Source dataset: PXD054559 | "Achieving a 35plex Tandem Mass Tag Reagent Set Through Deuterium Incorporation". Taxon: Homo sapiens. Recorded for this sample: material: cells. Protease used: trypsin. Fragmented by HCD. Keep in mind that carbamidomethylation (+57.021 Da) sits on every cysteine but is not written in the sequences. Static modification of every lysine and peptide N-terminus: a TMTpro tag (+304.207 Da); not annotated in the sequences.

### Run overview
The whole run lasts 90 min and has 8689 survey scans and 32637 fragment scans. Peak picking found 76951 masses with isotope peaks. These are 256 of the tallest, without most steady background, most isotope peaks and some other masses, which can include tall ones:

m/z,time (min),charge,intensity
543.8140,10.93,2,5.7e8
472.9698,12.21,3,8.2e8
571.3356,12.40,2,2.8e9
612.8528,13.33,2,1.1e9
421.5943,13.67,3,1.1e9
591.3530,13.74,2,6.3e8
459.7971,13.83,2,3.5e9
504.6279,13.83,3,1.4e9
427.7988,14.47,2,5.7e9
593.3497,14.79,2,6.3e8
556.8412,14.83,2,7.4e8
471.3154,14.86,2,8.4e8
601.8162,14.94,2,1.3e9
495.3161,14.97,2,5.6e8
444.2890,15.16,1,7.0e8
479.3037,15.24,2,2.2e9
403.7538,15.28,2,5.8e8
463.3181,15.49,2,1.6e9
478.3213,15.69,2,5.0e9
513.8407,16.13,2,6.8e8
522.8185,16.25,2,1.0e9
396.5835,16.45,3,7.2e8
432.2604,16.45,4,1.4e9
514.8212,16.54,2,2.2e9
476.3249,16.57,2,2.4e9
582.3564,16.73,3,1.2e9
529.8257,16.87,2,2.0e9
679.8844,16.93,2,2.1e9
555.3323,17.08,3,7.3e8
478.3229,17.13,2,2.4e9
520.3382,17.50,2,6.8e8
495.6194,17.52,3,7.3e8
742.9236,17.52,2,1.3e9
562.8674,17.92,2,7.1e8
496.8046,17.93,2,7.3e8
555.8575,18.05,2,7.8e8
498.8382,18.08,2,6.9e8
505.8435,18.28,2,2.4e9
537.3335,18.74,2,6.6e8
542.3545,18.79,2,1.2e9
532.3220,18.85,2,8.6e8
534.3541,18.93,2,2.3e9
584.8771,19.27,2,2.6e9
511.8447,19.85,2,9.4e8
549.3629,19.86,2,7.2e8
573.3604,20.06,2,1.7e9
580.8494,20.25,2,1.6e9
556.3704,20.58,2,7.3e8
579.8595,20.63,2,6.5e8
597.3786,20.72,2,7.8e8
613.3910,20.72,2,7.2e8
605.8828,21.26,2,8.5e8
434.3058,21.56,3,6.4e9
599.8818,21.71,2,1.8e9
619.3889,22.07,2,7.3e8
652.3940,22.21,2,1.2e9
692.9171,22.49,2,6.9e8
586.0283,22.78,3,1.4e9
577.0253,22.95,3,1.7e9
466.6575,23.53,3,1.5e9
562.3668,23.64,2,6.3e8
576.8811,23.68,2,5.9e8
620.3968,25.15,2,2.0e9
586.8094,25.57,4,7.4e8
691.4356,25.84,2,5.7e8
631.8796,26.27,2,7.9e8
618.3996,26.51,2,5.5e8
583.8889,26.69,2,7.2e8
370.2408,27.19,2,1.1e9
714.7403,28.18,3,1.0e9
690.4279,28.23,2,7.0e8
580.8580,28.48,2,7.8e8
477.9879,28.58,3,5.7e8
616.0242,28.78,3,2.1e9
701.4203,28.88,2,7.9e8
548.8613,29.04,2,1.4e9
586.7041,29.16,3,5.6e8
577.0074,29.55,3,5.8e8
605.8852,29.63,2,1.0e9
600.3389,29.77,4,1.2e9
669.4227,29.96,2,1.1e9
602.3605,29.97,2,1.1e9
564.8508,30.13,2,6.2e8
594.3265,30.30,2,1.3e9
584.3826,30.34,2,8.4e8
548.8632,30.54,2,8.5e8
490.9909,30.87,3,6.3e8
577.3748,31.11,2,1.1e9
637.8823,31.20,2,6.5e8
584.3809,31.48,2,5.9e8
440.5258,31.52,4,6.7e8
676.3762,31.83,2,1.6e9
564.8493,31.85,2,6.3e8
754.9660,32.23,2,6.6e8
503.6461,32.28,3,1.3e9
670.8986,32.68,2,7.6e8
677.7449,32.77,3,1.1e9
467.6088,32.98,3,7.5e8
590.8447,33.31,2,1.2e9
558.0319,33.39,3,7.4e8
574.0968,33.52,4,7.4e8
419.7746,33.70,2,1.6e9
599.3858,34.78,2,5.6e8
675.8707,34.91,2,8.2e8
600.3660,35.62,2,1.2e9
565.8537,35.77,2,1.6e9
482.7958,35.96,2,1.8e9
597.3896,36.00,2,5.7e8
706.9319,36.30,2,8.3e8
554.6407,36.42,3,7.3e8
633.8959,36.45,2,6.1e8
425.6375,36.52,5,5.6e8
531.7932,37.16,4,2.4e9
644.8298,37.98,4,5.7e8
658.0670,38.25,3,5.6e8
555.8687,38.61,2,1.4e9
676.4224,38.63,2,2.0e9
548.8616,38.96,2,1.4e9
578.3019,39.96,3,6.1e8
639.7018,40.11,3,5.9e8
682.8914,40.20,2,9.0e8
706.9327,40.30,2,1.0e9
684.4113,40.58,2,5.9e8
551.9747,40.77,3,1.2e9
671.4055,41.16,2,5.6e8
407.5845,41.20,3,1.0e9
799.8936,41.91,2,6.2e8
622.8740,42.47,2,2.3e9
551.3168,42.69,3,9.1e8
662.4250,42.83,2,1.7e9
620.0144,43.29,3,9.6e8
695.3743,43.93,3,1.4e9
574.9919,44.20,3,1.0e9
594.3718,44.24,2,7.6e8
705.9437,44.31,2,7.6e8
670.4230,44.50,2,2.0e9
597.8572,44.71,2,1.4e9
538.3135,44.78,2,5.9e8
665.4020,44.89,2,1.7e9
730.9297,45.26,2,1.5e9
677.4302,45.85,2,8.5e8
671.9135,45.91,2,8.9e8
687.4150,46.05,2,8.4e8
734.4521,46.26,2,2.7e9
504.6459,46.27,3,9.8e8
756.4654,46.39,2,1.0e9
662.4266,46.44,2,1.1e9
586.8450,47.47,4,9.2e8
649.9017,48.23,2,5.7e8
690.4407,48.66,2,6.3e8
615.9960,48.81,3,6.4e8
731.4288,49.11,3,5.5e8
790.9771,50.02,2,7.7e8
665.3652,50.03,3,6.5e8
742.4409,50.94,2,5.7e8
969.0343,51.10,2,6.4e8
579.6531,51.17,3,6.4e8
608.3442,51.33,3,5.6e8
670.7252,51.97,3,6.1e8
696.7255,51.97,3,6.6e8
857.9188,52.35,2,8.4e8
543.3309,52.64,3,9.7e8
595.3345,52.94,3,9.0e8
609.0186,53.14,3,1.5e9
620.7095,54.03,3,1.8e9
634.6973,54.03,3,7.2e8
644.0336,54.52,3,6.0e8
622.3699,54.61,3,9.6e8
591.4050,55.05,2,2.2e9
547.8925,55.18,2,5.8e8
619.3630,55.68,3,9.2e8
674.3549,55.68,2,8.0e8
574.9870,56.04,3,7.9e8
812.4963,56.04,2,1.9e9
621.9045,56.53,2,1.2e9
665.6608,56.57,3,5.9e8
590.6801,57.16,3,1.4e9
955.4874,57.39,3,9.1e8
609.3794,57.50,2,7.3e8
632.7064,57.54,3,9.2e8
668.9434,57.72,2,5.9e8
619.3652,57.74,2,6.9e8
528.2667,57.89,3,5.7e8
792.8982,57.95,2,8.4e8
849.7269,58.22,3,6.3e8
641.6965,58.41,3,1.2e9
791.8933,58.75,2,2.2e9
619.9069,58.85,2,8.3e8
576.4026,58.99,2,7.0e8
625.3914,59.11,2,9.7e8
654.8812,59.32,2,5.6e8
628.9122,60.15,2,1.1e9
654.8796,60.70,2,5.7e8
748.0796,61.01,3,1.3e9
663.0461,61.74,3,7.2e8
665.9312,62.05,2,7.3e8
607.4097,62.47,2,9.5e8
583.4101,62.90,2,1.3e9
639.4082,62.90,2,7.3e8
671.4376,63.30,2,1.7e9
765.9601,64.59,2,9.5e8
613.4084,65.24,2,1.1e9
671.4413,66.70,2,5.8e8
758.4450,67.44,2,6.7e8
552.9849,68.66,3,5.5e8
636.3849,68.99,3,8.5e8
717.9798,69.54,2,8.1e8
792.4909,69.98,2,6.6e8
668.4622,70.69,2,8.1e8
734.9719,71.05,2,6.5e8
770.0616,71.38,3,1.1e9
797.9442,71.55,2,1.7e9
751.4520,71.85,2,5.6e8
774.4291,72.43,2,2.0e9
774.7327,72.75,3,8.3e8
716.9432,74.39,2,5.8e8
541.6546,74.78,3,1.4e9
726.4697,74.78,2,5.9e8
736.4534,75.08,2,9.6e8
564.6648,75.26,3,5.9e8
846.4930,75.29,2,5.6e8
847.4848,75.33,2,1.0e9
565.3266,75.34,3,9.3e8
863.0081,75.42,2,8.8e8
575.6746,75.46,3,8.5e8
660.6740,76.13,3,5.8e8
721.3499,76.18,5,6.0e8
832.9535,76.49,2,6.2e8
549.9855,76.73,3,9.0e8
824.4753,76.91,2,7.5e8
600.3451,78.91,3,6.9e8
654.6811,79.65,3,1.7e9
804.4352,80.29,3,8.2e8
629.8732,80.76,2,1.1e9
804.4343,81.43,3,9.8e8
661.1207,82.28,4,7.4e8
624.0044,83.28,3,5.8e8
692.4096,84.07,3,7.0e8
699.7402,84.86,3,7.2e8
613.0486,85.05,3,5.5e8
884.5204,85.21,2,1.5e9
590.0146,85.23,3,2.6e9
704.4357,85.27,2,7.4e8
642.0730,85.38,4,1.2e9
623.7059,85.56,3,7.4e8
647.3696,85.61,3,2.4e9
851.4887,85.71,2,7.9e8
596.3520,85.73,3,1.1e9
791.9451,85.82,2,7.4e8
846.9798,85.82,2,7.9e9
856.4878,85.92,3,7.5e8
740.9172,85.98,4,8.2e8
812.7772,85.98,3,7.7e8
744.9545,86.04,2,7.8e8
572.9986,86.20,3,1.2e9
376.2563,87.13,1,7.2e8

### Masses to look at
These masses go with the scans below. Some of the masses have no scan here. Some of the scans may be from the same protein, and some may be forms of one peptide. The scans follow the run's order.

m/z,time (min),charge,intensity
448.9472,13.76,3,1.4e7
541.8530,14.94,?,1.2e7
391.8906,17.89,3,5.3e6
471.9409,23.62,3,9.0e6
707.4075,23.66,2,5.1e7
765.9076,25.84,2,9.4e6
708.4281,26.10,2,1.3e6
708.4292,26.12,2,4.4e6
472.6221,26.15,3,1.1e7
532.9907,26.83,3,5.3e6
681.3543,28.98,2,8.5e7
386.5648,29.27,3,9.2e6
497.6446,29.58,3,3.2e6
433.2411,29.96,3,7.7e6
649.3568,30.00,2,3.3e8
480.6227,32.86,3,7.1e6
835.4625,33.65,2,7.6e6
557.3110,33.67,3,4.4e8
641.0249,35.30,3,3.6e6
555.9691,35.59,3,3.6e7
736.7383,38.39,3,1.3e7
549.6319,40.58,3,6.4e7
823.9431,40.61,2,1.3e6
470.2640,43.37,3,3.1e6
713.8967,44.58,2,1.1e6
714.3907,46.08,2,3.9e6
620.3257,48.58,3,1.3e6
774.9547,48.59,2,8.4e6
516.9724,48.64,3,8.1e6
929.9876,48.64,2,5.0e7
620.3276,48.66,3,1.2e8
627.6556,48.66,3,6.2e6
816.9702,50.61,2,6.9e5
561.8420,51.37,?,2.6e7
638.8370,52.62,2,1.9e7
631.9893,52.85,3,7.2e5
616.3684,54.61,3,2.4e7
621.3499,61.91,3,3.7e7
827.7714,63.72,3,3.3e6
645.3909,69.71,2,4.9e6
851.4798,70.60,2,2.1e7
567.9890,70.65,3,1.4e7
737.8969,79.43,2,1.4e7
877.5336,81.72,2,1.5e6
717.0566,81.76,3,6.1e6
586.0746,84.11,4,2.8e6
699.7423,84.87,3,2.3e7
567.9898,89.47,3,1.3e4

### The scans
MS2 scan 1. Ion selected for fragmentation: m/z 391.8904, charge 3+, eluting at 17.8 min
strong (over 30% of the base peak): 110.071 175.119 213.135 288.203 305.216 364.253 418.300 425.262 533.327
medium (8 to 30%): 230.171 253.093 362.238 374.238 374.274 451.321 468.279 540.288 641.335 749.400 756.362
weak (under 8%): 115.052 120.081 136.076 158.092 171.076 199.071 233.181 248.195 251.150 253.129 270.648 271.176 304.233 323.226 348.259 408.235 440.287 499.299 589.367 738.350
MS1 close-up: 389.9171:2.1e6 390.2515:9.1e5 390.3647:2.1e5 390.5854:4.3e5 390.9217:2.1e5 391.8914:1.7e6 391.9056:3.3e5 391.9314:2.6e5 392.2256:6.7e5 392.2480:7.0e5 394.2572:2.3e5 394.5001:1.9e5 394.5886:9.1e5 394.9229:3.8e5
Candidates, best first:
  LDTDHLR (very high)
What each peak is: 175.119 -> y1, 288.203 -> y2, 425.262 -> y3, 213.135 -> y3++, 540.288 -> y4, 270.648 -> y4++, 641.335 -> y5, 756.362 -> y6, 418.300 -> b1, 533.327 -> b2, 749.400 -> b4, 158.092 -> y1-NH3, 271.176 -> y2-NH3, 408.235 -> y3-NH3, 738.350 -> y6-H2O, 251.150 -> HL internal, 253.093 -> DH internal, 110.071 -> Imm-H, 305.216 -> cleaved tag

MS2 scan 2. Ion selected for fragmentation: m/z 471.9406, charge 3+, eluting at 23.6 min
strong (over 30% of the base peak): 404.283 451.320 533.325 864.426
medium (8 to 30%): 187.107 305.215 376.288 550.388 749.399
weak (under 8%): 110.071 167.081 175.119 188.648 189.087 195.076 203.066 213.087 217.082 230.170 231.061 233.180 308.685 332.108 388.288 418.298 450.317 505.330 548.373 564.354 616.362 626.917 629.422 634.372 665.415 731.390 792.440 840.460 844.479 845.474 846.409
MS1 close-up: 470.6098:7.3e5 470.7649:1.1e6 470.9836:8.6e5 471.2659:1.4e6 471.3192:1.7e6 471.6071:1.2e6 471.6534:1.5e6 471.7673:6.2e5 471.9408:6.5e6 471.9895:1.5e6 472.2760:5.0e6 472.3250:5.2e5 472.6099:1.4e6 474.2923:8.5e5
Candidates, best first:
  VETDDVK (very high)
What each peak is: 451.320 -> y1, 550.388 -> y2, 665.415 -> y3, 404.283 -> b1, 533.325 -> b2, 634.372 -> b3, 749.399 -> b4, 864.426 -> b5, 616.362 -> b3-H2O, 731.390 -> b4-H2O, 846.409 -> b5-H2O, 376.288 -> a1, 505.330 -> a2, 189.087 -> TD-CO internal, 203.066 -> DD-CO internal, 217.082 -> TD internal, 231.061 -> DD internal, 332.108 -> TDD internal, 305.215 -> cleaved tag

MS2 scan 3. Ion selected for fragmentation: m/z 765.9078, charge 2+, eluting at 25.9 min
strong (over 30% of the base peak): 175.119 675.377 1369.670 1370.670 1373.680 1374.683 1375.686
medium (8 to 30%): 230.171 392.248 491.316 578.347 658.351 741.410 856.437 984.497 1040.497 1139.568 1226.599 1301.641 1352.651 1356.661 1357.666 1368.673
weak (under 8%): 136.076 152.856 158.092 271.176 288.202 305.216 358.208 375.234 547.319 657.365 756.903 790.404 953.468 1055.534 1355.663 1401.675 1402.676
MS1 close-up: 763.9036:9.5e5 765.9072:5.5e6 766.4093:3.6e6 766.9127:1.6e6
Candidates, best first:
  SVSYDQATSLR (very high)
What each peak is: 175.119 -> y1, 288.202 -> y2, 375.234 -> y3, 547.319 -> y5, 675.377 -> y6, 790.404 -> y7, 953.468 -> y8, 1040.497 -> y9, 1139.568 -> y10, 392.248 -> b1, 491.316 -> b2, 578.347 -> b3, 741.410 -> b4, 856.437 -> b5, 984.497 -> b6, 1055.534 -> b7, 158.092 -> y1-NH3, 271.176 -> y2-NH3, 358.208 -> y3-NH3, 657.365 -> y6-H2O, 658.351 -> y6-NH3, 756.903 -> precursor-H2O++, 136.076 -> Imm-Y, 305.216 -> cleaved tag

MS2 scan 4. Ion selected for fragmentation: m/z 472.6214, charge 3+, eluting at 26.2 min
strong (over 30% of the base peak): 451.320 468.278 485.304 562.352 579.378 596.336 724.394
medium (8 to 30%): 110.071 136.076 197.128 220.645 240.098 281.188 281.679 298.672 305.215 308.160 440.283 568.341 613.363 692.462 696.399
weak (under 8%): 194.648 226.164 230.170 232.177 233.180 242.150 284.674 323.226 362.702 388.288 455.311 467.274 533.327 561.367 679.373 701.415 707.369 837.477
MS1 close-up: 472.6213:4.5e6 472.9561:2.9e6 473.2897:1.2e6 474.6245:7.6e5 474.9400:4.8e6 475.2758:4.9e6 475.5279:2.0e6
Candidates, best first:
  GPPGE[Dehydrated]IGAK (high)
What each peak is: 451.320 -> y1, 226.164 -> y1++, 579.378 -> y3, 692.462 -> y4, 613.363 -> b4, 724.394 -> b5, 837.477 -> b6, 561.367 -> y3-H2O, 562.352 -> y3-NH3, 281.679 -> y3-NH3++, 696.399 -> a5, 242.150 -> IGA internal, 305.215 -> cleaved tag

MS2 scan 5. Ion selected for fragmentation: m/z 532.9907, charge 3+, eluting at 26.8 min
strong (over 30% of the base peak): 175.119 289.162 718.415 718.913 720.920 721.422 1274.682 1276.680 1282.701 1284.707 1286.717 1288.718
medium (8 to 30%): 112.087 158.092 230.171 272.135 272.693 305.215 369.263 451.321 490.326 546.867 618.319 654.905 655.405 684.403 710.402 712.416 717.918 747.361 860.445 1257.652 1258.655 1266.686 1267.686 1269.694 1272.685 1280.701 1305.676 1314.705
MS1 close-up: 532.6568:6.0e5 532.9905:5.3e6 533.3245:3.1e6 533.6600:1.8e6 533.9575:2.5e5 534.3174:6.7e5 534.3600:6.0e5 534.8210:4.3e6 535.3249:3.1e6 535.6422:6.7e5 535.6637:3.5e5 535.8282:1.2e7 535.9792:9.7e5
Candidates, best first:
  KLELSENR (very high)
What each peak is: 175.119 -> y1, 289.162 -> y2, 618.319 -> y5, 747.361 -> y6, 860.445 -> y7, 369.263 -> b1++, 490.326 -> b3++, 546.867 -> b4++, 654.905 -> b6++, 158.092 -> y1-NH3, 272.135 -> y2-NH3, 112.087 -> Imm-R-NH3, 305.215 -> cleaved tag, 655.405 -> b6++ M+1

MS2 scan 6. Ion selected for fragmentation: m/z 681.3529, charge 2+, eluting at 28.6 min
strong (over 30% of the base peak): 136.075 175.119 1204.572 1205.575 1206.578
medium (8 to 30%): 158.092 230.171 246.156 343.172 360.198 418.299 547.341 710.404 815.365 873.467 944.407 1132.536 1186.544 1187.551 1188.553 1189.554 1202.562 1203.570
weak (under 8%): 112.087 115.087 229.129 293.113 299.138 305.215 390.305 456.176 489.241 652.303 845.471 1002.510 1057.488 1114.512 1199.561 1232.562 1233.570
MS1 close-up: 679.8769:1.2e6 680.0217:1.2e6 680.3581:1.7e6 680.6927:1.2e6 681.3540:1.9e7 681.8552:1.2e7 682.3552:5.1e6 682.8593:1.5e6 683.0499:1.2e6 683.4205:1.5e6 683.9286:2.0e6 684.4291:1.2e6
Candidates, best first:
  LEYYENAR (very high)
What each peak is: 175.119 -> y1, 246.156 -> y2, 360.198 -> y3, 489.241 -> y4, 652.303 -> y5, 815.365 -> y6, 944.407 -> y7, 418.299 -> b1, 547.341 -> b2, 710.404 -> b3, 873.467 -> b4, 1002.510 -> b5, 158.092 -> y1-NH3, 229.129 -> y2-NH3, 343.172 -> y3-NH3, 390.305 -> a1, 845.471 -> a4, 456.176 -> EYY internal, 112.087 -> Imm-R-NH3, 136.075 -> Imm-Y, 305.215 -> cleaved tag

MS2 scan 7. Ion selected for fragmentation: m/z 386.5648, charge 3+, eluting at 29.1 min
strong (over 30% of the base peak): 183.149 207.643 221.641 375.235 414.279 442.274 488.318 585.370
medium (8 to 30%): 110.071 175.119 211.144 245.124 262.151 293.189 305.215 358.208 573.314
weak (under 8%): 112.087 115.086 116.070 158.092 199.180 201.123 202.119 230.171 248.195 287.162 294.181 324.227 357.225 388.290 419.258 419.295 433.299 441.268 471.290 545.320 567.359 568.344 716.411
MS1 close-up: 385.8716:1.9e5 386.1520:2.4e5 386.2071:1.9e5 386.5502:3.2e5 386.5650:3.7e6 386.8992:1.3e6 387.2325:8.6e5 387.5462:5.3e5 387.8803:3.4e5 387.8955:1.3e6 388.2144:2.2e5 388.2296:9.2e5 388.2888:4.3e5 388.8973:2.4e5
Candidates, best first:
  HMPLLSR (very high)
What each peak is: 175.119 -> y1, 262.151 -> y2, 375.235 -> y3, 488.318 -> y4, 585.370 -> y5, 293.189 -> y5++, 716.411 -> y6, 442.274 -> b1, 221.641 -> b1++, 573.314 -> b2, 287.162 -> b2++, 158.092 -> y1-NH3, 245.124 -> y2-NH3, 357.225 -> y3-H2O, 358.208 -> y3-NH3, 471.290 -> y4-NH3, 567.359 -> y5-H2O, 568.344 -> y5-NH3, 414.279 -> a1, 545.320 -> a2, 183.149 -> PL-CO internal, 201.123 -> LS internal, 211.144 -> PL internal, 324.227 -> PLL internal, 110.071 -> Imm-H, 112.087 -> Imm-R-NH3, 305.215 -> cleaved tag

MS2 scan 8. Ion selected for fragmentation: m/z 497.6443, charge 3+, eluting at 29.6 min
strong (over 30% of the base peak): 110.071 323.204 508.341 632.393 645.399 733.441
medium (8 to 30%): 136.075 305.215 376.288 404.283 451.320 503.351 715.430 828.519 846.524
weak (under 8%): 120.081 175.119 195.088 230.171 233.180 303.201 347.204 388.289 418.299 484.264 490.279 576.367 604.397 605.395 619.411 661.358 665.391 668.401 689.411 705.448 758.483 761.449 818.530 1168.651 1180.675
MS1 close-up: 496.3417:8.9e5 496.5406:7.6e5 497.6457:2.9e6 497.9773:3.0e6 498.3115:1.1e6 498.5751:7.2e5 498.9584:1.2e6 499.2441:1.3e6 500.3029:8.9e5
Candidates, best first:
  VVETLHGK (very high)
What each peak is: 451.320 -> y1, 508.341 -> y2, 645.399 -> y3, 323.204 -> y3++, 758.483 -> y4, 404.283 -> b1, 503.351 -> b2, 632.393 -> b3, 733.441 -> b4, 846.524 -> b5, 715.430 -> b4-H2O, 828.519 -> b5-H2O, 376.288 -> a1, 604.397 -> a3, 705.448 -> a4, 818.530 -> a5, 195.088 -> HG internal, 110.071 -> Imm-H, 305.215 -> cleaved tag

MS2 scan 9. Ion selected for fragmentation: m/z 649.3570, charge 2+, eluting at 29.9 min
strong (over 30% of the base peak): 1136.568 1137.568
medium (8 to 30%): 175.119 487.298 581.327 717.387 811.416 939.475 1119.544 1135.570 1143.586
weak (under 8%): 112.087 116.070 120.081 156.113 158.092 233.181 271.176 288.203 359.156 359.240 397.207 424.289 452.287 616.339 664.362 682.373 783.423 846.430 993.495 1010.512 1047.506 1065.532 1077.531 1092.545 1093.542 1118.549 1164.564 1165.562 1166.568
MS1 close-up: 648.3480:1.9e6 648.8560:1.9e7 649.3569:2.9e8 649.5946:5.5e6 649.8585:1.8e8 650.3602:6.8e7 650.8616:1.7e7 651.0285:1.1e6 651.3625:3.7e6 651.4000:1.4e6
Candidates, best first:
  FETEQALR (very high)
What each peak is: 175.119 -> y1, 288.203 -> y2, 359.240 -> y3, 487.298 -> y4, 616.339 -> y5, 717.387 -> y6, 846.430 -> y7, 452.287 -> b1, 581.327 -> b2, 682.373 -> b3, 811.416 -> b4, 939.475 -> b5, 1010.512 -> b6, 158.092 -> y1-NH3, 271.176 -> y2-NH3, 664.362 -> b3-H2O, 424.289 -> a1, 783.423 -> a4, 359.156 -> TEQ internal, 112.087 -> Imm-R-NH3, 120.081 -> Imm-F

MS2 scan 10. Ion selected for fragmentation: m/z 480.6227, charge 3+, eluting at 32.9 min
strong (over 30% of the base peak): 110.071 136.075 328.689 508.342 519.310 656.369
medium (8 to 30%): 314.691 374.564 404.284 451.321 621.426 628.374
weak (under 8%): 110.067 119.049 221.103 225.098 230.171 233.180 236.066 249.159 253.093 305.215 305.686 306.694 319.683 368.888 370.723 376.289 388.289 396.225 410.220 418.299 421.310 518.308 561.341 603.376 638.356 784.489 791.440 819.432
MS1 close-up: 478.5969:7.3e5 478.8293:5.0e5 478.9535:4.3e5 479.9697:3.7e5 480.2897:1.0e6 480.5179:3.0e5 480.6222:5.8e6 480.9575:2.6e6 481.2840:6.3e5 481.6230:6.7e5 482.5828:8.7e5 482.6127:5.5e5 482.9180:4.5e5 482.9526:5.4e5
Candidates, best first:
  VDHYLGK (very high)
What each peak is: 451.321 -> y1, 508.342 -> y2, 621.426 -> y3, 784.489 -> y4, 404.284 -> b1, 519.310 -> b2, 656.369 -> b3, 328.689 -> b3++, 819.432 -> b4, 410.220 -> b4++, 638.356 -> b3-H2O, 319.683 -> b3-H2O++, 376.289 -> a1, 628.374 -> a3, 791.440 -> a4, 225.098 -> DH-CO internal, 253.093 -> DH internal, 110.071 -> Imm-H, 136.075 -> Imm-Y, 305.215 -> cleaved tag

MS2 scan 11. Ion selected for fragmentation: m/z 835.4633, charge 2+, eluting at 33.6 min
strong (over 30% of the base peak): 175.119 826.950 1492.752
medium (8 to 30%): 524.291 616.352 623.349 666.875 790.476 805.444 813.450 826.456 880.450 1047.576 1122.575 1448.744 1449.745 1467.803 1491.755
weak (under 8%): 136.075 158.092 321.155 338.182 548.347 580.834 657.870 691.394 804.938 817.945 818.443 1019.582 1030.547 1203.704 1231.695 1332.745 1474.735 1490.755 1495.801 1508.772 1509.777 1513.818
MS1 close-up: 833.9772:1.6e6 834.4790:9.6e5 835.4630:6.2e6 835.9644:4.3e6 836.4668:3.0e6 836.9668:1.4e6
Candidates, best first:
  SRLEQEIATYR (very high)
What each peak is: 175.119 -> y1, 338.182 -> y2, 623.349 -> y5, 880.450 -> y7, 1122.575 -> y9, 548.347 -> b2, 790.476 -> b4, 1047.576 -> b6, 524.291 -> b6++, 580.834 -> b7++, 1231.695 -> b8, 616.352 -> b8++, 1332.745 -> b9, 666.875 -> b9++, 1495.801 -> b10, 158.092 -> y1-NH3, 321.155 -> y2-NH3, 1030.547 -> b6-NH3, 657.870 -> b9-H2O++, 1019.582 -> a6, 1203.704 -> a8, 1467.803 -> a10, 826.456 -> precursor-H2O++, 826.950 -> precursor-NH3++, 136.075 -> Imm-Y

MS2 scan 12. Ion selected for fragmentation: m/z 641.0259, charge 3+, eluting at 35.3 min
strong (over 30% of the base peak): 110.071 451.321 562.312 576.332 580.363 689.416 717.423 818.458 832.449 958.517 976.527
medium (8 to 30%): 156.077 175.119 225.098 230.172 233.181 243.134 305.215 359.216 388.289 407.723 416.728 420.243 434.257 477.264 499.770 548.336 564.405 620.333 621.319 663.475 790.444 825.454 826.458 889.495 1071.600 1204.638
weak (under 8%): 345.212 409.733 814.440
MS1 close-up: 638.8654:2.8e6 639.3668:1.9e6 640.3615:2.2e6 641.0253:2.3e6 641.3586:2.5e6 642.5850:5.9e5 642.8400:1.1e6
Candidates, best first:
  DGVIEASIN[Deamidated]HEK (very high)
What each peak is: 451.321 -> y1, 580.363 -> y2, 717.423 -> y3, 359.216 -> y3++, 832.449 -> y4, 416.728 -> y4++, 420.243 -> b1, 477.264 -> b2, 576.332 -> b3, 689.416 -> b4, 818.458 -> b5, 889.495 -> b6, 976.527 -> b7, 1204.638 -> b9, 814.440 -> y4-H2O, 407.723 -> y4-H2O++, 958.517 -> b7-H2O, 1071.600 -> b8-H2O, 548.336 -> a3, 243.134 -> IE internal, 110.071 -> Imm-H, 305.215 -> cleaved tag

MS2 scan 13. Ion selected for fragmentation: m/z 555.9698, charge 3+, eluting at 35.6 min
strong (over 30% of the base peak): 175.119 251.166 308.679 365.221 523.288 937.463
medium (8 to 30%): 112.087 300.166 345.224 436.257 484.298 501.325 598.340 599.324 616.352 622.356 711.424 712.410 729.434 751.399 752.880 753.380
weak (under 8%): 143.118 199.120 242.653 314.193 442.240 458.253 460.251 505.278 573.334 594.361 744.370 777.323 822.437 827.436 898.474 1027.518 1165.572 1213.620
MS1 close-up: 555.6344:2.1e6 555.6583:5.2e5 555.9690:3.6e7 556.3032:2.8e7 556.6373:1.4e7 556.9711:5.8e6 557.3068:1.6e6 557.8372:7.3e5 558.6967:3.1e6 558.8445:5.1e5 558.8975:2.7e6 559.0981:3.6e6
Candidates, best first:
  MSVEADIN[Deamidated]GLRR (very high)
What each peak is: 175.119 -> y1, 501.325 -> y4, 251.166 -> y4++, 616.352 -> y5, 308.679 -> y5++, 729.434 -> y6, 365.221 -> y6++, 458.253 -> y8++, 436.257 -> b1, 523.288 -> b2, 622.356 -> b3, 751.399 -> b4, 822.437 -> b5, 937.463 -> b6, 1165.572 -> b8, 314.193 -> y2-NH3, 484.298 -> y4-NH3, 242.653 -> y4-NH3++, 599.324 -> y5-NH3, 300.166 -> y5-NH3++, 712.410 -> y6-NH3, 827.436 -> y7-NH3, 898.474 -> y8-NH3, 1027.518 -> y9-NH3, 1213.620 -> y11-NH3, 505.278 -> b2-H2O, 594.361 -> a3, 442.240 -> N[Deamidated]GLR internal, 112.087 -> Imm-R-NH3

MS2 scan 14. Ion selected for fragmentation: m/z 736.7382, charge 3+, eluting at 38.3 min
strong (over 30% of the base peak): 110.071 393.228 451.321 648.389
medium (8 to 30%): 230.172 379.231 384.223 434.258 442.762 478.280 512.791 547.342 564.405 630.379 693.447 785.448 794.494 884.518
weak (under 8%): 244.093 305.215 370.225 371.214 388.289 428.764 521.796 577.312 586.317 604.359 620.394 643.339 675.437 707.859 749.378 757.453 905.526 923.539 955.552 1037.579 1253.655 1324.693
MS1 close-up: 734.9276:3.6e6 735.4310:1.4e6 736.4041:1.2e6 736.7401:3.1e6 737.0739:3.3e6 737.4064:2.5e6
Candidates, best first:
  ELTHVASENETELK (very high)
What each peak is: 451.321 -> y1, 564.405 -> y2, 693.447 -> y3, 794.494 -> y4, 923.539 -> y5, 1037.579 -> y6, 1253.655 -> y8, 1324.693 -> y9, 434.258 -> b1, 547.342 -> b2, 648.389 -> b3, 785.448 -> b4, 393.228 -> b4++, 884.518 -> b5, 442.762 -> b5++, 955.552 -> b6, 478.280 -> b6++, 521.796 -> b7++, 586.317 -> b8++, 643.339 -> b9++, 707.859 -> b10++, 675.437 -> y3-H2O, 905.526 -> y5-H2O, 630.379 -> b3-H2O, 384.223 -> b4-H2O++, 512.791 -> b7-H2O++, 577.312 -> b8-H2O++, 749.378 -> b11-H2O++, 620.394 -> a3, 757.453 -> a4, 244.093 -> EN internal, 110.071 -> Imm-H, 305.215 -> cleaved tag

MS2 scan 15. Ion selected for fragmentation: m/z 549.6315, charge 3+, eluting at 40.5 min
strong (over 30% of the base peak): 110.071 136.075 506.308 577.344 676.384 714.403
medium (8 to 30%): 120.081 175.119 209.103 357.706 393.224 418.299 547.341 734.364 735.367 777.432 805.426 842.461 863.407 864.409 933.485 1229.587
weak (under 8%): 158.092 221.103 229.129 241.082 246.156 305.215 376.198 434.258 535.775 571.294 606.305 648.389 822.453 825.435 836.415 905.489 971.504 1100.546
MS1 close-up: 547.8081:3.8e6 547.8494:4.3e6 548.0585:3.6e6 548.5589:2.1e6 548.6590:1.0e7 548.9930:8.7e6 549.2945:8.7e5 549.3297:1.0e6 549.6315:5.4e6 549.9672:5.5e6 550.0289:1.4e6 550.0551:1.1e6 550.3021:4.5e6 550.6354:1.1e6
Candidates, best first:
  LEEEQHALFAR (very high)
What each peak is: 175.119 -> y1, 246.156 -> y2, 393.224 -> y3, 506.308 -> y4, 577.344 -> y5, 714.403 -> y6, 357.706 -> y6++, 842.461 -> y7, 971.504 -> y8, 1100.546 -> y9, 1229.587 -> y10, 418.299 -> b1, 547.341 -> b2, 676.384 -> b3, 805.426 -> b4, 933.485 -> b5, 535.775 -> b6++, 571.294 -> b7++, 158.092 -> y1-NH3, 229.129 -> y2-NH3, 376.198 -> y3-NH3, 825.435 -> y7-NH3, 648.389 -> a3, 777.432 -> a4, 905.489 -> a5, 209.103 -> HA internal, 110.071 -> Imm-H, 120.081 -> Imm-F, 305.215 -> cleaved tag

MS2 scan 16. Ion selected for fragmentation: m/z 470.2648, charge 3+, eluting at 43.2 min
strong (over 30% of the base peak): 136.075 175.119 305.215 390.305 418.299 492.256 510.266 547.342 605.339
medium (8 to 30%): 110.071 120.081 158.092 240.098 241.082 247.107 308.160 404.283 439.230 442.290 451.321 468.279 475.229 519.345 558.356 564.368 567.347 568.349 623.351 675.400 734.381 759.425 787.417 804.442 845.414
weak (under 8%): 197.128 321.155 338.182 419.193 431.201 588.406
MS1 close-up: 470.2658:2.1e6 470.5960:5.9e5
Candidates, best first: unidentified

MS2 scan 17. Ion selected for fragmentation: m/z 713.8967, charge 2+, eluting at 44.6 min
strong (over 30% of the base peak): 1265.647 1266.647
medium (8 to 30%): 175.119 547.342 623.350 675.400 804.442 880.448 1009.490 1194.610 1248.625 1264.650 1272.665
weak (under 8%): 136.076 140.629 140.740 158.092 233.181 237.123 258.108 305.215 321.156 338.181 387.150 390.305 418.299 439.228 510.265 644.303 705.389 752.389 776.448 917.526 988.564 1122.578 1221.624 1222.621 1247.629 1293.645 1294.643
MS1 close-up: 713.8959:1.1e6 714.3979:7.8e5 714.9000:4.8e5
Against scan 11, the neutral mass is about 243.13 Da lighter. Shared peaks include that scan's y1, y2, y5 and y7. Moved by the same mass: that scan's b4 to 547.342 (b2 here), b6 to 804.442 (b4 here), b8 to 988.564 (b6 here).
Candidates, best first:
  LEQEIATYR (very high)
What each peak is: 175.119 -> y1, 338.181 -> y2, 439.228 -> y3, 510.265 -> y4, 623.350 -> y5, 752.389 -> y6, 880.448 -> y7, 1009.490 -> y8, 418.299 -> b1, 547.342 -> b2, 675.400 -> b3, 804.442 -> b4, 917.526 -> b5, 988.564 -> b6, 158.092 -> y1-NH3, 321.156 -> y2-NH3, 390.305 -> a1, 776.448 -> a4, 705.389 -> precursor-NH3++, 387.150 -> EQE internal, 136.076 -> Imm-Y, 305.215 -> cleaved tag

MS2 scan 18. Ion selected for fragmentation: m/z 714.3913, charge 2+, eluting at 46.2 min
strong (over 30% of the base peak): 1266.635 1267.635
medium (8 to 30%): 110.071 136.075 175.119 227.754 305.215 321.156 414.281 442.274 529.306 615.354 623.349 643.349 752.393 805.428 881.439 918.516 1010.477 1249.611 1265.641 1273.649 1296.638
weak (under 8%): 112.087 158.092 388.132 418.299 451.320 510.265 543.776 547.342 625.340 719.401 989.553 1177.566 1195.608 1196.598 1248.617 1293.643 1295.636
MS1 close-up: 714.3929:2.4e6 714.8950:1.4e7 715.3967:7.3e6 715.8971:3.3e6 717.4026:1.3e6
Against scan 17, this peptide measures about 0.99 Da heavier. The peaks in common include that scan's b1, b2, y1, y4, y5 and y6. Moved by the same mass: scan 17's b4 to 805.428, b5 to 918.516, b6 to 989.553, y7 to 881.439, y8 to 1010.477.
Candidates, best first:
  LEQ[Deamidated]EIATYR (very high)
What each peak is: 175.119 -> y1, 510.265 -> y4, 623.349 -> y5, 752.393 -> y6, 881.439 -> y7, 1010.477 -> y8, 418.299 -> b1, 547.342 -> b2, 805.428 -> b4, 918.516 -> b5, 989.553 -> b6, 158.092 -> y1-NH3, 321.156 -> y2-NH3, 112.087 -> Imm-R-NH3, 136.075 -> Imm-Y, 305.215 -> cleaved tag

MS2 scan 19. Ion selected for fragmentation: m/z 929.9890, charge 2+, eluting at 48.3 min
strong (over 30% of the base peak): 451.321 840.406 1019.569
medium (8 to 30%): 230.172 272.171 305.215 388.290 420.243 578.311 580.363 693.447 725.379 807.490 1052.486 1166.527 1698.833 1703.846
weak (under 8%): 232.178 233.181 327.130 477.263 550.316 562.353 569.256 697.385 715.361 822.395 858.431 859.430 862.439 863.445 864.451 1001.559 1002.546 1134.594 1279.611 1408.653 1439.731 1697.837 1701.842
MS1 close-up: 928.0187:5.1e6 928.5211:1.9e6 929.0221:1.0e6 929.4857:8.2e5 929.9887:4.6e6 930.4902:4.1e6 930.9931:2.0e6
Candidates, best first:
  DGTFDPDNLEK (very high)
What each peak is: 451.321 -> y1, 580.363 -> y2, 693.447 -> y3, 807.490 -> y4, 1019.569 -> y6, 1134.594 -> y7, 1439.731 -> y10, 420.243 -> b1, 477.263 -> b2, 578.311 -> b3, 725.379 -> b4, 840.406 -> b5, 1052.486 -> b7, 1166.527 -> b8, 1279.611 -> b9, 1408.653 -> b10, 562.353 -> y2-H2O, 1001.559 -> y6-H2O, 1002.546 -> y6-NH3, 822.395 -> b5-H2O, 550.316 -> a3, 697.385 -> a4, 327.130 -> PDN internal, 569.256 -> PDNLE internal, 305.215 -> cleaved tag

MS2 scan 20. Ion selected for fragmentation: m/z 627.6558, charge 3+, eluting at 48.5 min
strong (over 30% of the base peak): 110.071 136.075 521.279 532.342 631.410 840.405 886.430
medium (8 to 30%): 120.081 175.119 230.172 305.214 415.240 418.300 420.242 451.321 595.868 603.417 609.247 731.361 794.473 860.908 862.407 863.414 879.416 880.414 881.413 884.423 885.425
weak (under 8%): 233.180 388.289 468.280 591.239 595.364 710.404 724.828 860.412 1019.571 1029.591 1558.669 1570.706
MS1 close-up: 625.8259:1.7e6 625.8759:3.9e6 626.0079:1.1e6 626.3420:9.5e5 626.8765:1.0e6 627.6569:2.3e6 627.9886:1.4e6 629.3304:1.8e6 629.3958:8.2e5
Candidates, best first:
  DGTFDPDNLEK + a sodium ion in place of a proton (+21.982 Da) (site open) (very low)
What each peak is: 451.321 -> y1, 521.279 -> y6++, 731.361 -> y10++, 420.242 -> b1, 840.405 -> b5, 591.239 -> PD[Cation:Na]NLE internal, 120.081 -> Imm-F, 305.214 -> cleaved tag

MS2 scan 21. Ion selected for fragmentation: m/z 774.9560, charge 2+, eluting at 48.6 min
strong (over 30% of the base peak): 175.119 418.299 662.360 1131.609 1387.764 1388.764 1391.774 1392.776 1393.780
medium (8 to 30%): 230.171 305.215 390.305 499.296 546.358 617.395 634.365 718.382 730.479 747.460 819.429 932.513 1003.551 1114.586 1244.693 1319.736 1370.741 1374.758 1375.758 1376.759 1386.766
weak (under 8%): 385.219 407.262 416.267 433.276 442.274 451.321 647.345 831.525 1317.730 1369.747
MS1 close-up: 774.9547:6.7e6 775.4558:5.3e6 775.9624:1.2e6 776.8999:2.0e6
Candidates, best first:
  LQAITASSANLR (very high)
What each peak is: 175.119 -> y1, 647.345 -> y6, 718.382 -> y7, 819.429 -> y8, 932.513 -> y9, 1003.551 -> y10, 1131.609 -> y11, 418.299 -> b1, 546.358 -> b2, 617.395 -> b3, 730.479 -> b4, 831.525 -> b5, 385.219 -> y3-NH3, 1114.586 -> y11-NH3, 390.305 -> a1, 305.215 -> cleaved tag

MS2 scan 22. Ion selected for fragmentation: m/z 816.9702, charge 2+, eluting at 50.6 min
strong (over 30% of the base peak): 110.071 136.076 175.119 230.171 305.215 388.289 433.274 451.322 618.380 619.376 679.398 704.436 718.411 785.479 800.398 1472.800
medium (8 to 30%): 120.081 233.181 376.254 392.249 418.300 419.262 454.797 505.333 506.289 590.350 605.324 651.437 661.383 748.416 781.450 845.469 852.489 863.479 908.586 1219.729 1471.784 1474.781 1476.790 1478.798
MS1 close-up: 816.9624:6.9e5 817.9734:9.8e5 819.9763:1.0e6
Candidates, best first:
  ALEYACGIK (very high)
What each peak is: 451.322 -> y1, 376.254 -> b1, 618.380 -> b3, 781.450 -> b4, 852.489 -> b5, 136.076 -> Imm-Y, 305.215 -> cleaved tag

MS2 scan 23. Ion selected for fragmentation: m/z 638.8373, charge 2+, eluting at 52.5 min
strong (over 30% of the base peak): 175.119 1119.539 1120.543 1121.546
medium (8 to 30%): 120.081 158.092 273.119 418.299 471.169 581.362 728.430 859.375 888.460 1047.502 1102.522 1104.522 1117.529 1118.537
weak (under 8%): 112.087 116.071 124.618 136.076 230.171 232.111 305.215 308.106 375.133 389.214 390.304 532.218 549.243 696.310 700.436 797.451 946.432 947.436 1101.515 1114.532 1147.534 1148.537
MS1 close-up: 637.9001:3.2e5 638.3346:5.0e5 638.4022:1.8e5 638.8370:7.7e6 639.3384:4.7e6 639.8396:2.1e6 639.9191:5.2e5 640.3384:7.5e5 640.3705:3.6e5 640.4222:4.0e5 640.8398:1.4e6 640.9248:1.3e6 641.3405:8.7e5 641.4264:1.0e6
Candidates, best first:
  LYFCVDR (very high)
What each peak is: 175.119 -> y1, 389.214 -> y3, 549.243 -> y4, 696.310 -> y5, 859.375 -> y6, 418.299 -> b1, 581.362 -> b2, 728.430 -> b3, 888.460 -> b4, 158.092 -> y1-NH3, 273.119 -> y2-NH3, 532.218 -> y4-NH3, 390.304 -> a1, 700.436 -> a3, 375.133 -> CVD internal, 471.169 -> YFC internal, 112.087 -> Imm-R-NH3, 120.081 -> Imm-F, 136.076 -> Imm-Y, 305.215 -> cleaved tag

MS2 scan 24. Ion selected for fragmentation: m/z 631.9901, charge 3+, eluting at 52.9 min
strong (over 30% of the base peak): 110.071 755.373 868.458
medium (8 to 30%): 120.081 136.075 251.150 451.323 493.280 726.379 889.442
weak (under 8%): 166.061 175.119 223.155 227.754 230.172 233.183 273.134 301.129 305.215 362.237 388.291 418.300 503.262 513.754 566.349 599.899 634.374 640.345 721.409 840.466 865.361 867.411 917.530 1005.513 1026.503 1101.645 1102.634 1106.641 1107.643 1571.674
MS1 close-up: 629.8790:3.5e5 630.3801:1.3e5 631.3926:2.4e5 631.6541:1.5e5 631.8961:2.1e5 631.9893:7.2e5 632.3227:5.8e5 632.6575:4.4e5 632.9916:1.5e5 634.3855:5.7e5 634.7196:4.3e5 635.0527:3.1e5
Candidates, best first:
  GMFDLHYCDK (very high)
What each peak is: 451.323 -> y1, 566.349 -> y2, 726.379 -> y3, 889.442 -> y4, 1026.503 -> y5, 513.754 -> y5++, 362.237 -> b1, 493.280 -> b2, 640.345 -> b3, 755.373 -> b4, 868.458 -> b5, 1005.513 -> b6, 503.262 -> b6++, 840.466 -> a5, 223.155 -> LH-CO internal, 251.150 -> LH internal, 273.134 -> HY-CO internal, 301.129 -> HY internal, 110.071 -> Imm-H, 120.081 -> Imm-F, 136.075 -> Imm-Y, 305.215 -> cleaved tag

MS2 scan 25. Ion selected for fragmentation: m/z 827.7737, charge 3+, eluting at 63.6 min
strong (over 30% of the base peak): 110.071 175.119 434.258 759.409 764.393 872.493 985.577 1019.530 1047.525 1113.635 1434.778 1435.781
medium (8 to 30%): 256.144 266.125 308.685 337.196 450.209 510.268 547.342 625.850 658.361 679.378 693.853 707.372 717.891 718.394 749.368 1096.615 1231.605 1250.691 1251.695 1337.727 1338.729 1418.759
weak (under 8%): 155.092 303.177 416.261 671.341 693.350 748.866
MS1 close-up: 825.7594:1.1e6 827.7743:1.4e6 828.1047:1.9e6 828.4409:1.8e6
Candidates, best first:
  ELCGPWPSHQLLTNQLQR (very high)
What each peak is: 175.119 -> y1, 303.177 -> y2, 416.261 -> y3, 658.361 -> y5, 759.409 -> y6, 872.493 -> y7, 985.577 -> y8, 1113.635 -> y9, 1250.691 -> y10, 625.850 -> y10++, 1337.727 -> y11, 1434.778 -> y12, 717.891 -> y12++, 434.258 -> b1, 547.342 -> b2, 707.372 -> b3, 764.393 -> b4, 1047.525 -> b6, 1231.605 -> b8, 748.866 -> b10++, 1096.615 -> y9-NH3, 679.378 -> a3, 1019.530 -> a6, 266.125 -> HQ internal, 450.209 -> PSHQ internal, 110.071 -> Imm-H, 718.394 -> y12++ M+1, 1251.695 -> y10 M+1, 1338.729 -> y11 M+1, 1435.781 -> y12 M+1

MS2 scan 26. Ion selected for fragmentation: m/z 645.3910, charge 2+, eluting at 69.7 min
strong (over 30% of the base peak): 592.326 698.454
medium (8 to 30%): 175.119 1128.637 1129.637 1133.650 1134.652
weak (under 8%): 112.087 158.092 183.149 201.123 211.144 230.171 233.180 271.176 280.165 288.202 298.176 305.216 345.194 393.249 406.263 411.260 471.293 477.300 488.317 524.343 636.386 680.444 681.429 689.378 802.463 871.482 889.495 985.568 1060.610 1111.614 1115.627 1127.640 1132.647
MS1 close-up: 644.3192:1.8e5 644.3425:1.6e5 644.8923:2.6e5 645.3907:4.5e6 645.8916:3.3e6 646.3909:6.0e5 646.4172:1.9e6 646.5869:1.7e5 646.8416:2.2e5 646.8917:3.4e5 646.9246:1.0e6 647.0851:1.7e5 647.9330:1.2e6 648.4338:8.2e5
Candidates, best first:
  TADPLSLLR (very high)
What each peak is: 175.119 -> y1, 288.202 -> y2, 488.317 -> y4, 698.454 -> y6, 406.263 -> b1, 477.300 -> b2, 592.326 -> b3, 689.378 -> b4, 802.463 -> b5, 889.495 -> b6, 158.092 -> y1-NH3, 271.176 -> y2-NH3, 471.293 -> y4-NH3, 680.444 -> y6-H2O, 681.429 -> y6-NH3, 871.482 -> b6-H2O, 636.386 -> precursor-H2O++, 183.149 -> PL-CO internal, 201.123 -> LS internal, 211.144 -> PL internal, 280.165 -> PLS-H2O internal, 298.176 -> PLS internal, 411.260 -> PLSL internal, 524.343 -> PLSLL internal, 112.087 -> Imm-R-NH3, 305.216 -> cleaved tag

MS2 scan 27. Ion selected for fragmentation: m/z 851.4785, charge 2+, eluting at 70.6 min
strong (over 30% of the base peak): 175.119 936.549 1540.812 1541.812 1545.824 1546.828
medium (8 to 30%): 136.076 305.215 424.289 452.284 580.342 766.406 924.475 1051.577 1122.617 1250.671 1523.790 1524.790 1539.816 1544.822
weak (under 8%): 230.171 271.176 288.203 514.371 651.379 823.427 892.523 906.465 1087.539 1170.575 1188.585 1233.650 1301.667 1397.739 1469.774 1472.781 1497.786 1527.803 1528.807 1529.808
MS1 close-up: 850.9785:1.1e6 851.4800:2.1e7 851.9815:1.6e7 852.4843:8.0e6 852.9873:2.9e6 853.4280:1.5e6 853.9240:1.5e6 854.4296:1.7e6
Candidates, best first:
  FQADGTYTLIIR (very high)
What each peak is: 175.119 -> y1, 288.203 -> y2, 514.371 -> y4, 936.549 -> y8, 1051.577 -> y9, 1122.617 -> y10, 1250.671 -> y11, 452.284 -> b1, 580.342 -> b2, 651.379 -> b3, 766.406 -> b4, 823.427 -> b5, 924.475 -> b6, 1087.539 -> b7, 1188.585 -> b8, 1301.667 -> b9, 271.176 -> y2-NH3, 1233.650 -> y11-NH3, 906.465 -> b6-H2O, 1170.575 -> b8-H2O, 1397.739 -> b10-NH3, 424.289 -> a1, 136.076 -> Imm-Y, 305.215 -> cleaved tag

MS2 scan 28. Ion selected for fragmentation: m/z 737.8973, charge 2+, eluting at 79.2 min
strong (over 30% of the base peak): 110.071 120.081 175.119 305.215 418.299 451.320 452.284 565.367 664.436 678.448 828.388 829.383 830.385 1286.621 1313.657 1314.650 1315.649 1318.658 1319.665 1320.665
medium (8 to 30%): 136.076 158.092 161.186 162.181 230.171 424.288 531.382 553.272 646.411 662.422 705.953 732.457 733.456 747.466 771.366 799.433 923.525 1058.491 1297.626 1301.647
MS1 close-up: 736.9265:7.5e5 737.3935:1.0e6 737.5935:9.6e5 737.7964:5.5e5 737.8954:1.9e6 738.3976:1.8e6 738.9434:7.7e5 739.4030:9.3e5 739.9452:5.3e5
Candidates, best first:
  LLDFEFSSGR (very high)
What each peak is: 175.119 -> y1, 553.272 -> y5, 829.383 -> y7, 418.299 -> b1, 531.382 -> b2, 646.411 -> b3, 158.092 -> y1-NH3, 120.081 -> Imm-F, 305.215 -> cleaved tag

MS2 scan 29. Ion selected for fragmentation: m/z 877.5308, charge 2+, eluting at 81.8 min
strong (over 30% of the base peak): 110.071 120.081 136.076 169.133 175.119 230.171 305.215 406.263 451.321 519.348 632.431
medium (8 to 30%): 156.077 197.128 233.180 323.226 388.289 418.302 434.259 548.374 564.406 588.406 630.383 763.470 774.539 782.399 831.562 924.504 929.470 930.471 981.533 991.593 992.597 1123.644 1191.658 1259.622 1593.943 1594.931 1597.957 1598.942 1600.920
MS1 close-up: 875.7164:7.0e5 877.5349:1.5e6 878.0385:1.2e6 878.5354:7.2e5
Candidates, best first:
  TILMCGPLIK (very high)
What each peak is: 451.321 -> y1, 564.406 -> y2, 774.539 -> y4, 831.562 -> y5, 991.593 -> y6, 406.263 -> b1, 519.348 -> b2, 632.431 -> b3, 763.470 -> b4, 305.215 -> cleaved tag

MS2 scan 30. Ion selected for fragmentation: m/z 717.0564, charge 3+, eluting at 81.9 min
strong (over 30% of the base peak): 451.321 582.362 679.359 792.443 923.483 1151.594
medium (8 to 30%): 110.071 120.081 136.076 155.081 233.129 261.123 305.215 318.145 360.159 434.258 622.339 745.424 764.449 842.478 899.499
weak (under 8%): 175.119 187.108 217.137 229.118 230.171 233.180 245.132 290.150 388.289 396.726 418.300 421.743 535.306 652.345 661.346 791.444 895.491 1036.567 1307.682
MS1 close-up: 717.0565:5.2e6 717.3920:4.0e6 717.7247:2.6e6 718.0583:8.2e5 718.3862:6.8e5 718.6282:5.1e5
Candidates, best first:
  ETSGLMLDVGPYMK (very high)
What each peak is: 451.321 -> y1, 582.362 -> y2, 745.424 -> y3, 842.478 -> y4, 421.743 -> y4++, 899.499 -> y5, 434.258 -> b1, 535.306 -> b2, 622.339 -> b3, 679.359 -> b4, 792.443 -> b5, 923.483 -> b6, 1036.567 -> b7, 1151.594 -> b8, 1307.682 -> b10, 661.346 -> b4-H2O, 764.449 -> a5, 895.491 -> a6, 155.081 -> GP internal, 217.137 -> LM-CO internal, 229.118 -> LD internal, 233.129 -> PY-CO internal, 245.132 -> LM internal, 261.123 -> PY internal, 318.145 -> GPY internal, 360.159 -> MLD internal, 136.076 -> Imm-Y, 305.215 -> cleaved tag

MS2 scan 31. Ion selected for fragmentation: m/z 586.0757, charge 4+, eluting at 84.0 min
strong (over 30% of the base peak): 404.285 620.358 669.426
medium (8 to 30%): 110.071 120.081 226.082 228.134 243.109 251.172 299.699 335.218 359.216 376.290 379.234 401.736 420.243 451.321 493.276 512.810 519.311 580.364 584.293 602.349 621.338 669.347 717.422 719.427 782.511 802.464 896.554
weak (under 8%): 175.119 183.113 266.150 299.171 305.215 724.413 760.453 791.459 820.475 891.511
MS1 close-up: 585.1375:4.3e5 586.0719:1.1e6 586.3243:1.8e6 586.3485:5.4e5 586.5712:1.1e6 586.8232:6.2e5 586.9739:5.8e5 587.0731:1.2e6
Candidates, best first:
  DVTVTAIGIGDMFHEK (very high)
What each peak is: 451.321 -> y1, 580.364 -> y2, 717.422 -> y3, 359.216 -> y3++, 584.293 -> y7++, 669.347 -> y9++, 420.243 -> b1, 519.311 -> b2, 620.358 -> b3, 719.427 -> b4, 820.475 -> b5, 891.511 -> b6, 602.349 -> b3-H2O, 802.464 -> b5-H2O, 228.134 -> GIG internal, 110.071 -> Imm-H, 120.081 -> Imm-F, 305.215 -> cleaved tag

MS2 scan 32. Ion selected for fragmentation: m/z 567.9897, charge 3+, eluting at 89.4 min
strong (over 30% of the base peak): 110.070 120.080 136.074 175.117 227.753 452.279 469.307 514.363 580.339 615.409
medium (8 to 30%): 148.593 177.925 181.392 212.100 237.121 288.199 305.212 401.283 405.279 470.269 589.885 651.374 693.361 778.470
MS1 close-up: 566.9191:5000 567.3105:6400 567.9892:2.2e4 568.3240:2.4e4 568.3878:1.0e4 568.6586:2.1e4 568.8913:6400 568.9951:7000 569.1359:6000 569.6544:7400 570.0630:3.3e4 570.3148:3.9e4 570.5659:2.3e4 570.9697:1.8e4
Same neutral mass as scan 27, at another charge, but 19 min later. Shared peaks include that scan's b1, b2, b3, y1, y2 and y4.
Candidates, best first:
  FQADGTYTLIIR (very high)
What each peak is: 175.117 -> y1, 288.199 -> y2, 401.283 -> y3, 514.363 -> y4, 615.409 -> y5, 778.470 -> y6, 452.279 -> b1, 580.339 -> b2, 651.374 -> b3, 120.080 -> Imm-F, 136.074 -> Imm-Y, 305.212 -> cleaved tag

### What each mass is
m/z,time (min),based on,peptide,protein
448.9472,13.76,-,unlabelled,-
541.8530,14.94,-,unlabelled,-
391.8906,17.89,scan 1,LDTDHLR,ARAP1
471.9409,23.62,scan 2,VETDDVK,CD2AP
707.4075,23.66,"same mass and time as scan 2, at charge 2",VETDDVK,CD2AP
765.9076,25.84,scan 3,SVSYDQATSLR,CA2
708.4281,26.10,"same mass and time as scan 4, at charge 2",GPPGE[Dehydrated]IGAK,COL6A2
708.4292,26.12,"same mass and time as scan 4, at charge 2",GPPGE[Dehydrated]IGAK,COL6A2
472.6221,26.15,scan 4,GPPGE[Dehydrated]IGAK,COL6A2
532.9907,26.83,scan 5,KLELSENR,ANP32B
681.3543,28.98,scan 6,LEYYENAR,IRS4
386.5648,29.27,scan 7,HMPLLSR,KDM2A
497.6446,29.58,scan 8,VVETLHGK,PPAT
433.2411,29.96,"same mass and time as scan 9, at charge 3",FETEQALR,KRT19 (or a close relative)
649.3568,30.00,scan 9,FETEQALR,KRT19 (or a close relative)
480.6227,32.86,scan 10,VDHYLGK,H6PD
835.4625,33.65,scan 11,SRLEQEIATYR,KRT19 (or a close relative)
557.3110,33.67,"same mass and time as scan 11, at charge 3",SRLEQEIATYR,KRT19 (or a close relative)
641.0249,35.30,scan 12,DGVIEASIN[Deamidated]HEK,PSMD3
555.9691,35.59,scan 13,MSVEADIN[Deamidated]GLRR,KRT19 (or a close relative)
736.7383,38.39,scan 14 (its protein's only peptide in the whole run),ELTHVASENETELK,TANGO6 (rests on one peptide)
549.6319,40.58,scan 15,LEEEQHALFAR,IKBIP
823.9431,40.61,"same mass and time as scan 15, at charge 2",LEEEQHALFAR,IKBIP
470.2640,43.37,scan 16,unlabelled,-
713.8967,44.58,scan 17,LEQEIATYR,KRT19 (or a close relative)
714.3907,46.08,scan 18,LEQ[Deamidated]EIATYR,KRT19 (or a close relative)
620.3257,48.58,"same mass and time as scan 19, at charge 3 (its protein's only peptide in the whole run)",DGTFDPDNLEK,MRPL41 (rests on one peptide)
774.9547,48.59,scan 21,LQAITASSANLR,KDM2A
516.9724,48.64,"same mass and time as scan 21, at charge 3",LQAITASSANLR,KDM2A
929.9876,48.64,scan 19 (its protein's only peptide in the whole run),DGTFDPDNLEK,MRPL41 (rests on one peptide)
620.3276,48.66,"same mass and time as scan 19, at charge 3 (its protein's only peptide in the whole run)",DGTFDPDNLEK,MRPL41 (rests on one peptide)
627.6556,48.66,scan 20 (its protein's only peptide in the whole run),"DGTFDPDNLEK, carrying a sodium ion in place of a proton (+21.982 Da) at an undetermined site (only a guess)","MRPL41, if the peptide is right (rests on one peptide)"
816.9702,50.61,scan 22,ALEYACGIK,LHPP
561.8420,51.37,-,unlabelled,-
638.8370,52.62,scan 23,LYFCVDR,IRS4
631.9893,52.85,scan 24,GMFDLHYCDK,"SERPINA1 of Bos taurus, a contaminant"
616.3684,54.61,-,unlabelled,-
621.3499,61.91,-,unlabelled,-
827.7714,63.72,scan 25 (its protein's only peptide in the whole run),ELCGPWPSHQLLTNQLQR,THOC5 (rests on one peptide)
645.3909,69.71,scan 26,TADPLSLLR,ARAP1
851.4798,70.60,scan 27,FQADGTYTLIIR,PSMD3
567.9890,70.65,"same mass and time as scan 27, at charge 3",FQADGTYTLIIR,PSMD3
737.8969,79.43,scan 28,LLDFEFSSGR,H6PD
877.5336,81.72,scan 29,TILMCGPLIK,PELP1
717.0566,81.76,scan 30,ETSGLMLDVGPYMK,LHPP
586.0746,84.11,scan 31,DVTVTAIGIGDMFHEK,COL6A2
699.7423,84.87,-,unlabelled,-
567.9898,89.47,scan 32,FQADGTYTLIIR,PSMD3

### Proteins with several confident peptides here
- Scans 1 and 26: 2 peptides of Arf-GAP with Rho-GAP domain, ANK repeat and PH domain-containing protein 1 (ARAP1, Q96P48). These scans cover residues 352-358 and 1440-1448 of its 1450 residues.
- Scans 4 and 31: 2 peptides of Collagen alpha-2(VI) chain (COL6A2, P12110). These scans cover residues 382-390 and 751-766 of its 1019 residues.
- Scans 6 and 23: 2 peptides of Insulin receptor substrate 4 (IRS4, O14654). These scans cover residues 109-116 and 655-661 of its 1257 residues.
- Scans 7 and 21: 2 peptides of Lysine-specific demethylase 2A (KDM2A, Q9Y2K7). These scans cover residues 819-830 and 1062-1068 of its 1162 residues.
- Scans 9, 11, 13, 17 and 18: 4 peptides of Keratin, type I cytoskeletal 19 (KRT19, P08727). These scans cover residues 169-188 and 371-381 of its 400 residues. 3 of the peptides could also come from a close relative.
- Scans 10 and 28: 2 peptides of GDH/6PGL endoplasmic bifunctional protein (H6PD, O95479). These scans cover residues 202-208 and 510-519 of its 791 residues.
- Scans 12, 27 and 32: 2 peptides of 26S proteasome non-ATPase regulatory subunit 3 (PSMD3, O43242). These scans cover residues 386-397 and 444-455 of its 534 residues.
- Scans 22 and 30: 2 peptides of Phospholysine phosphohistidine inorganic pyrophosphate phosphatase (LHPP, Q9H008). These scans cover residues 161-183 of its 270 residues.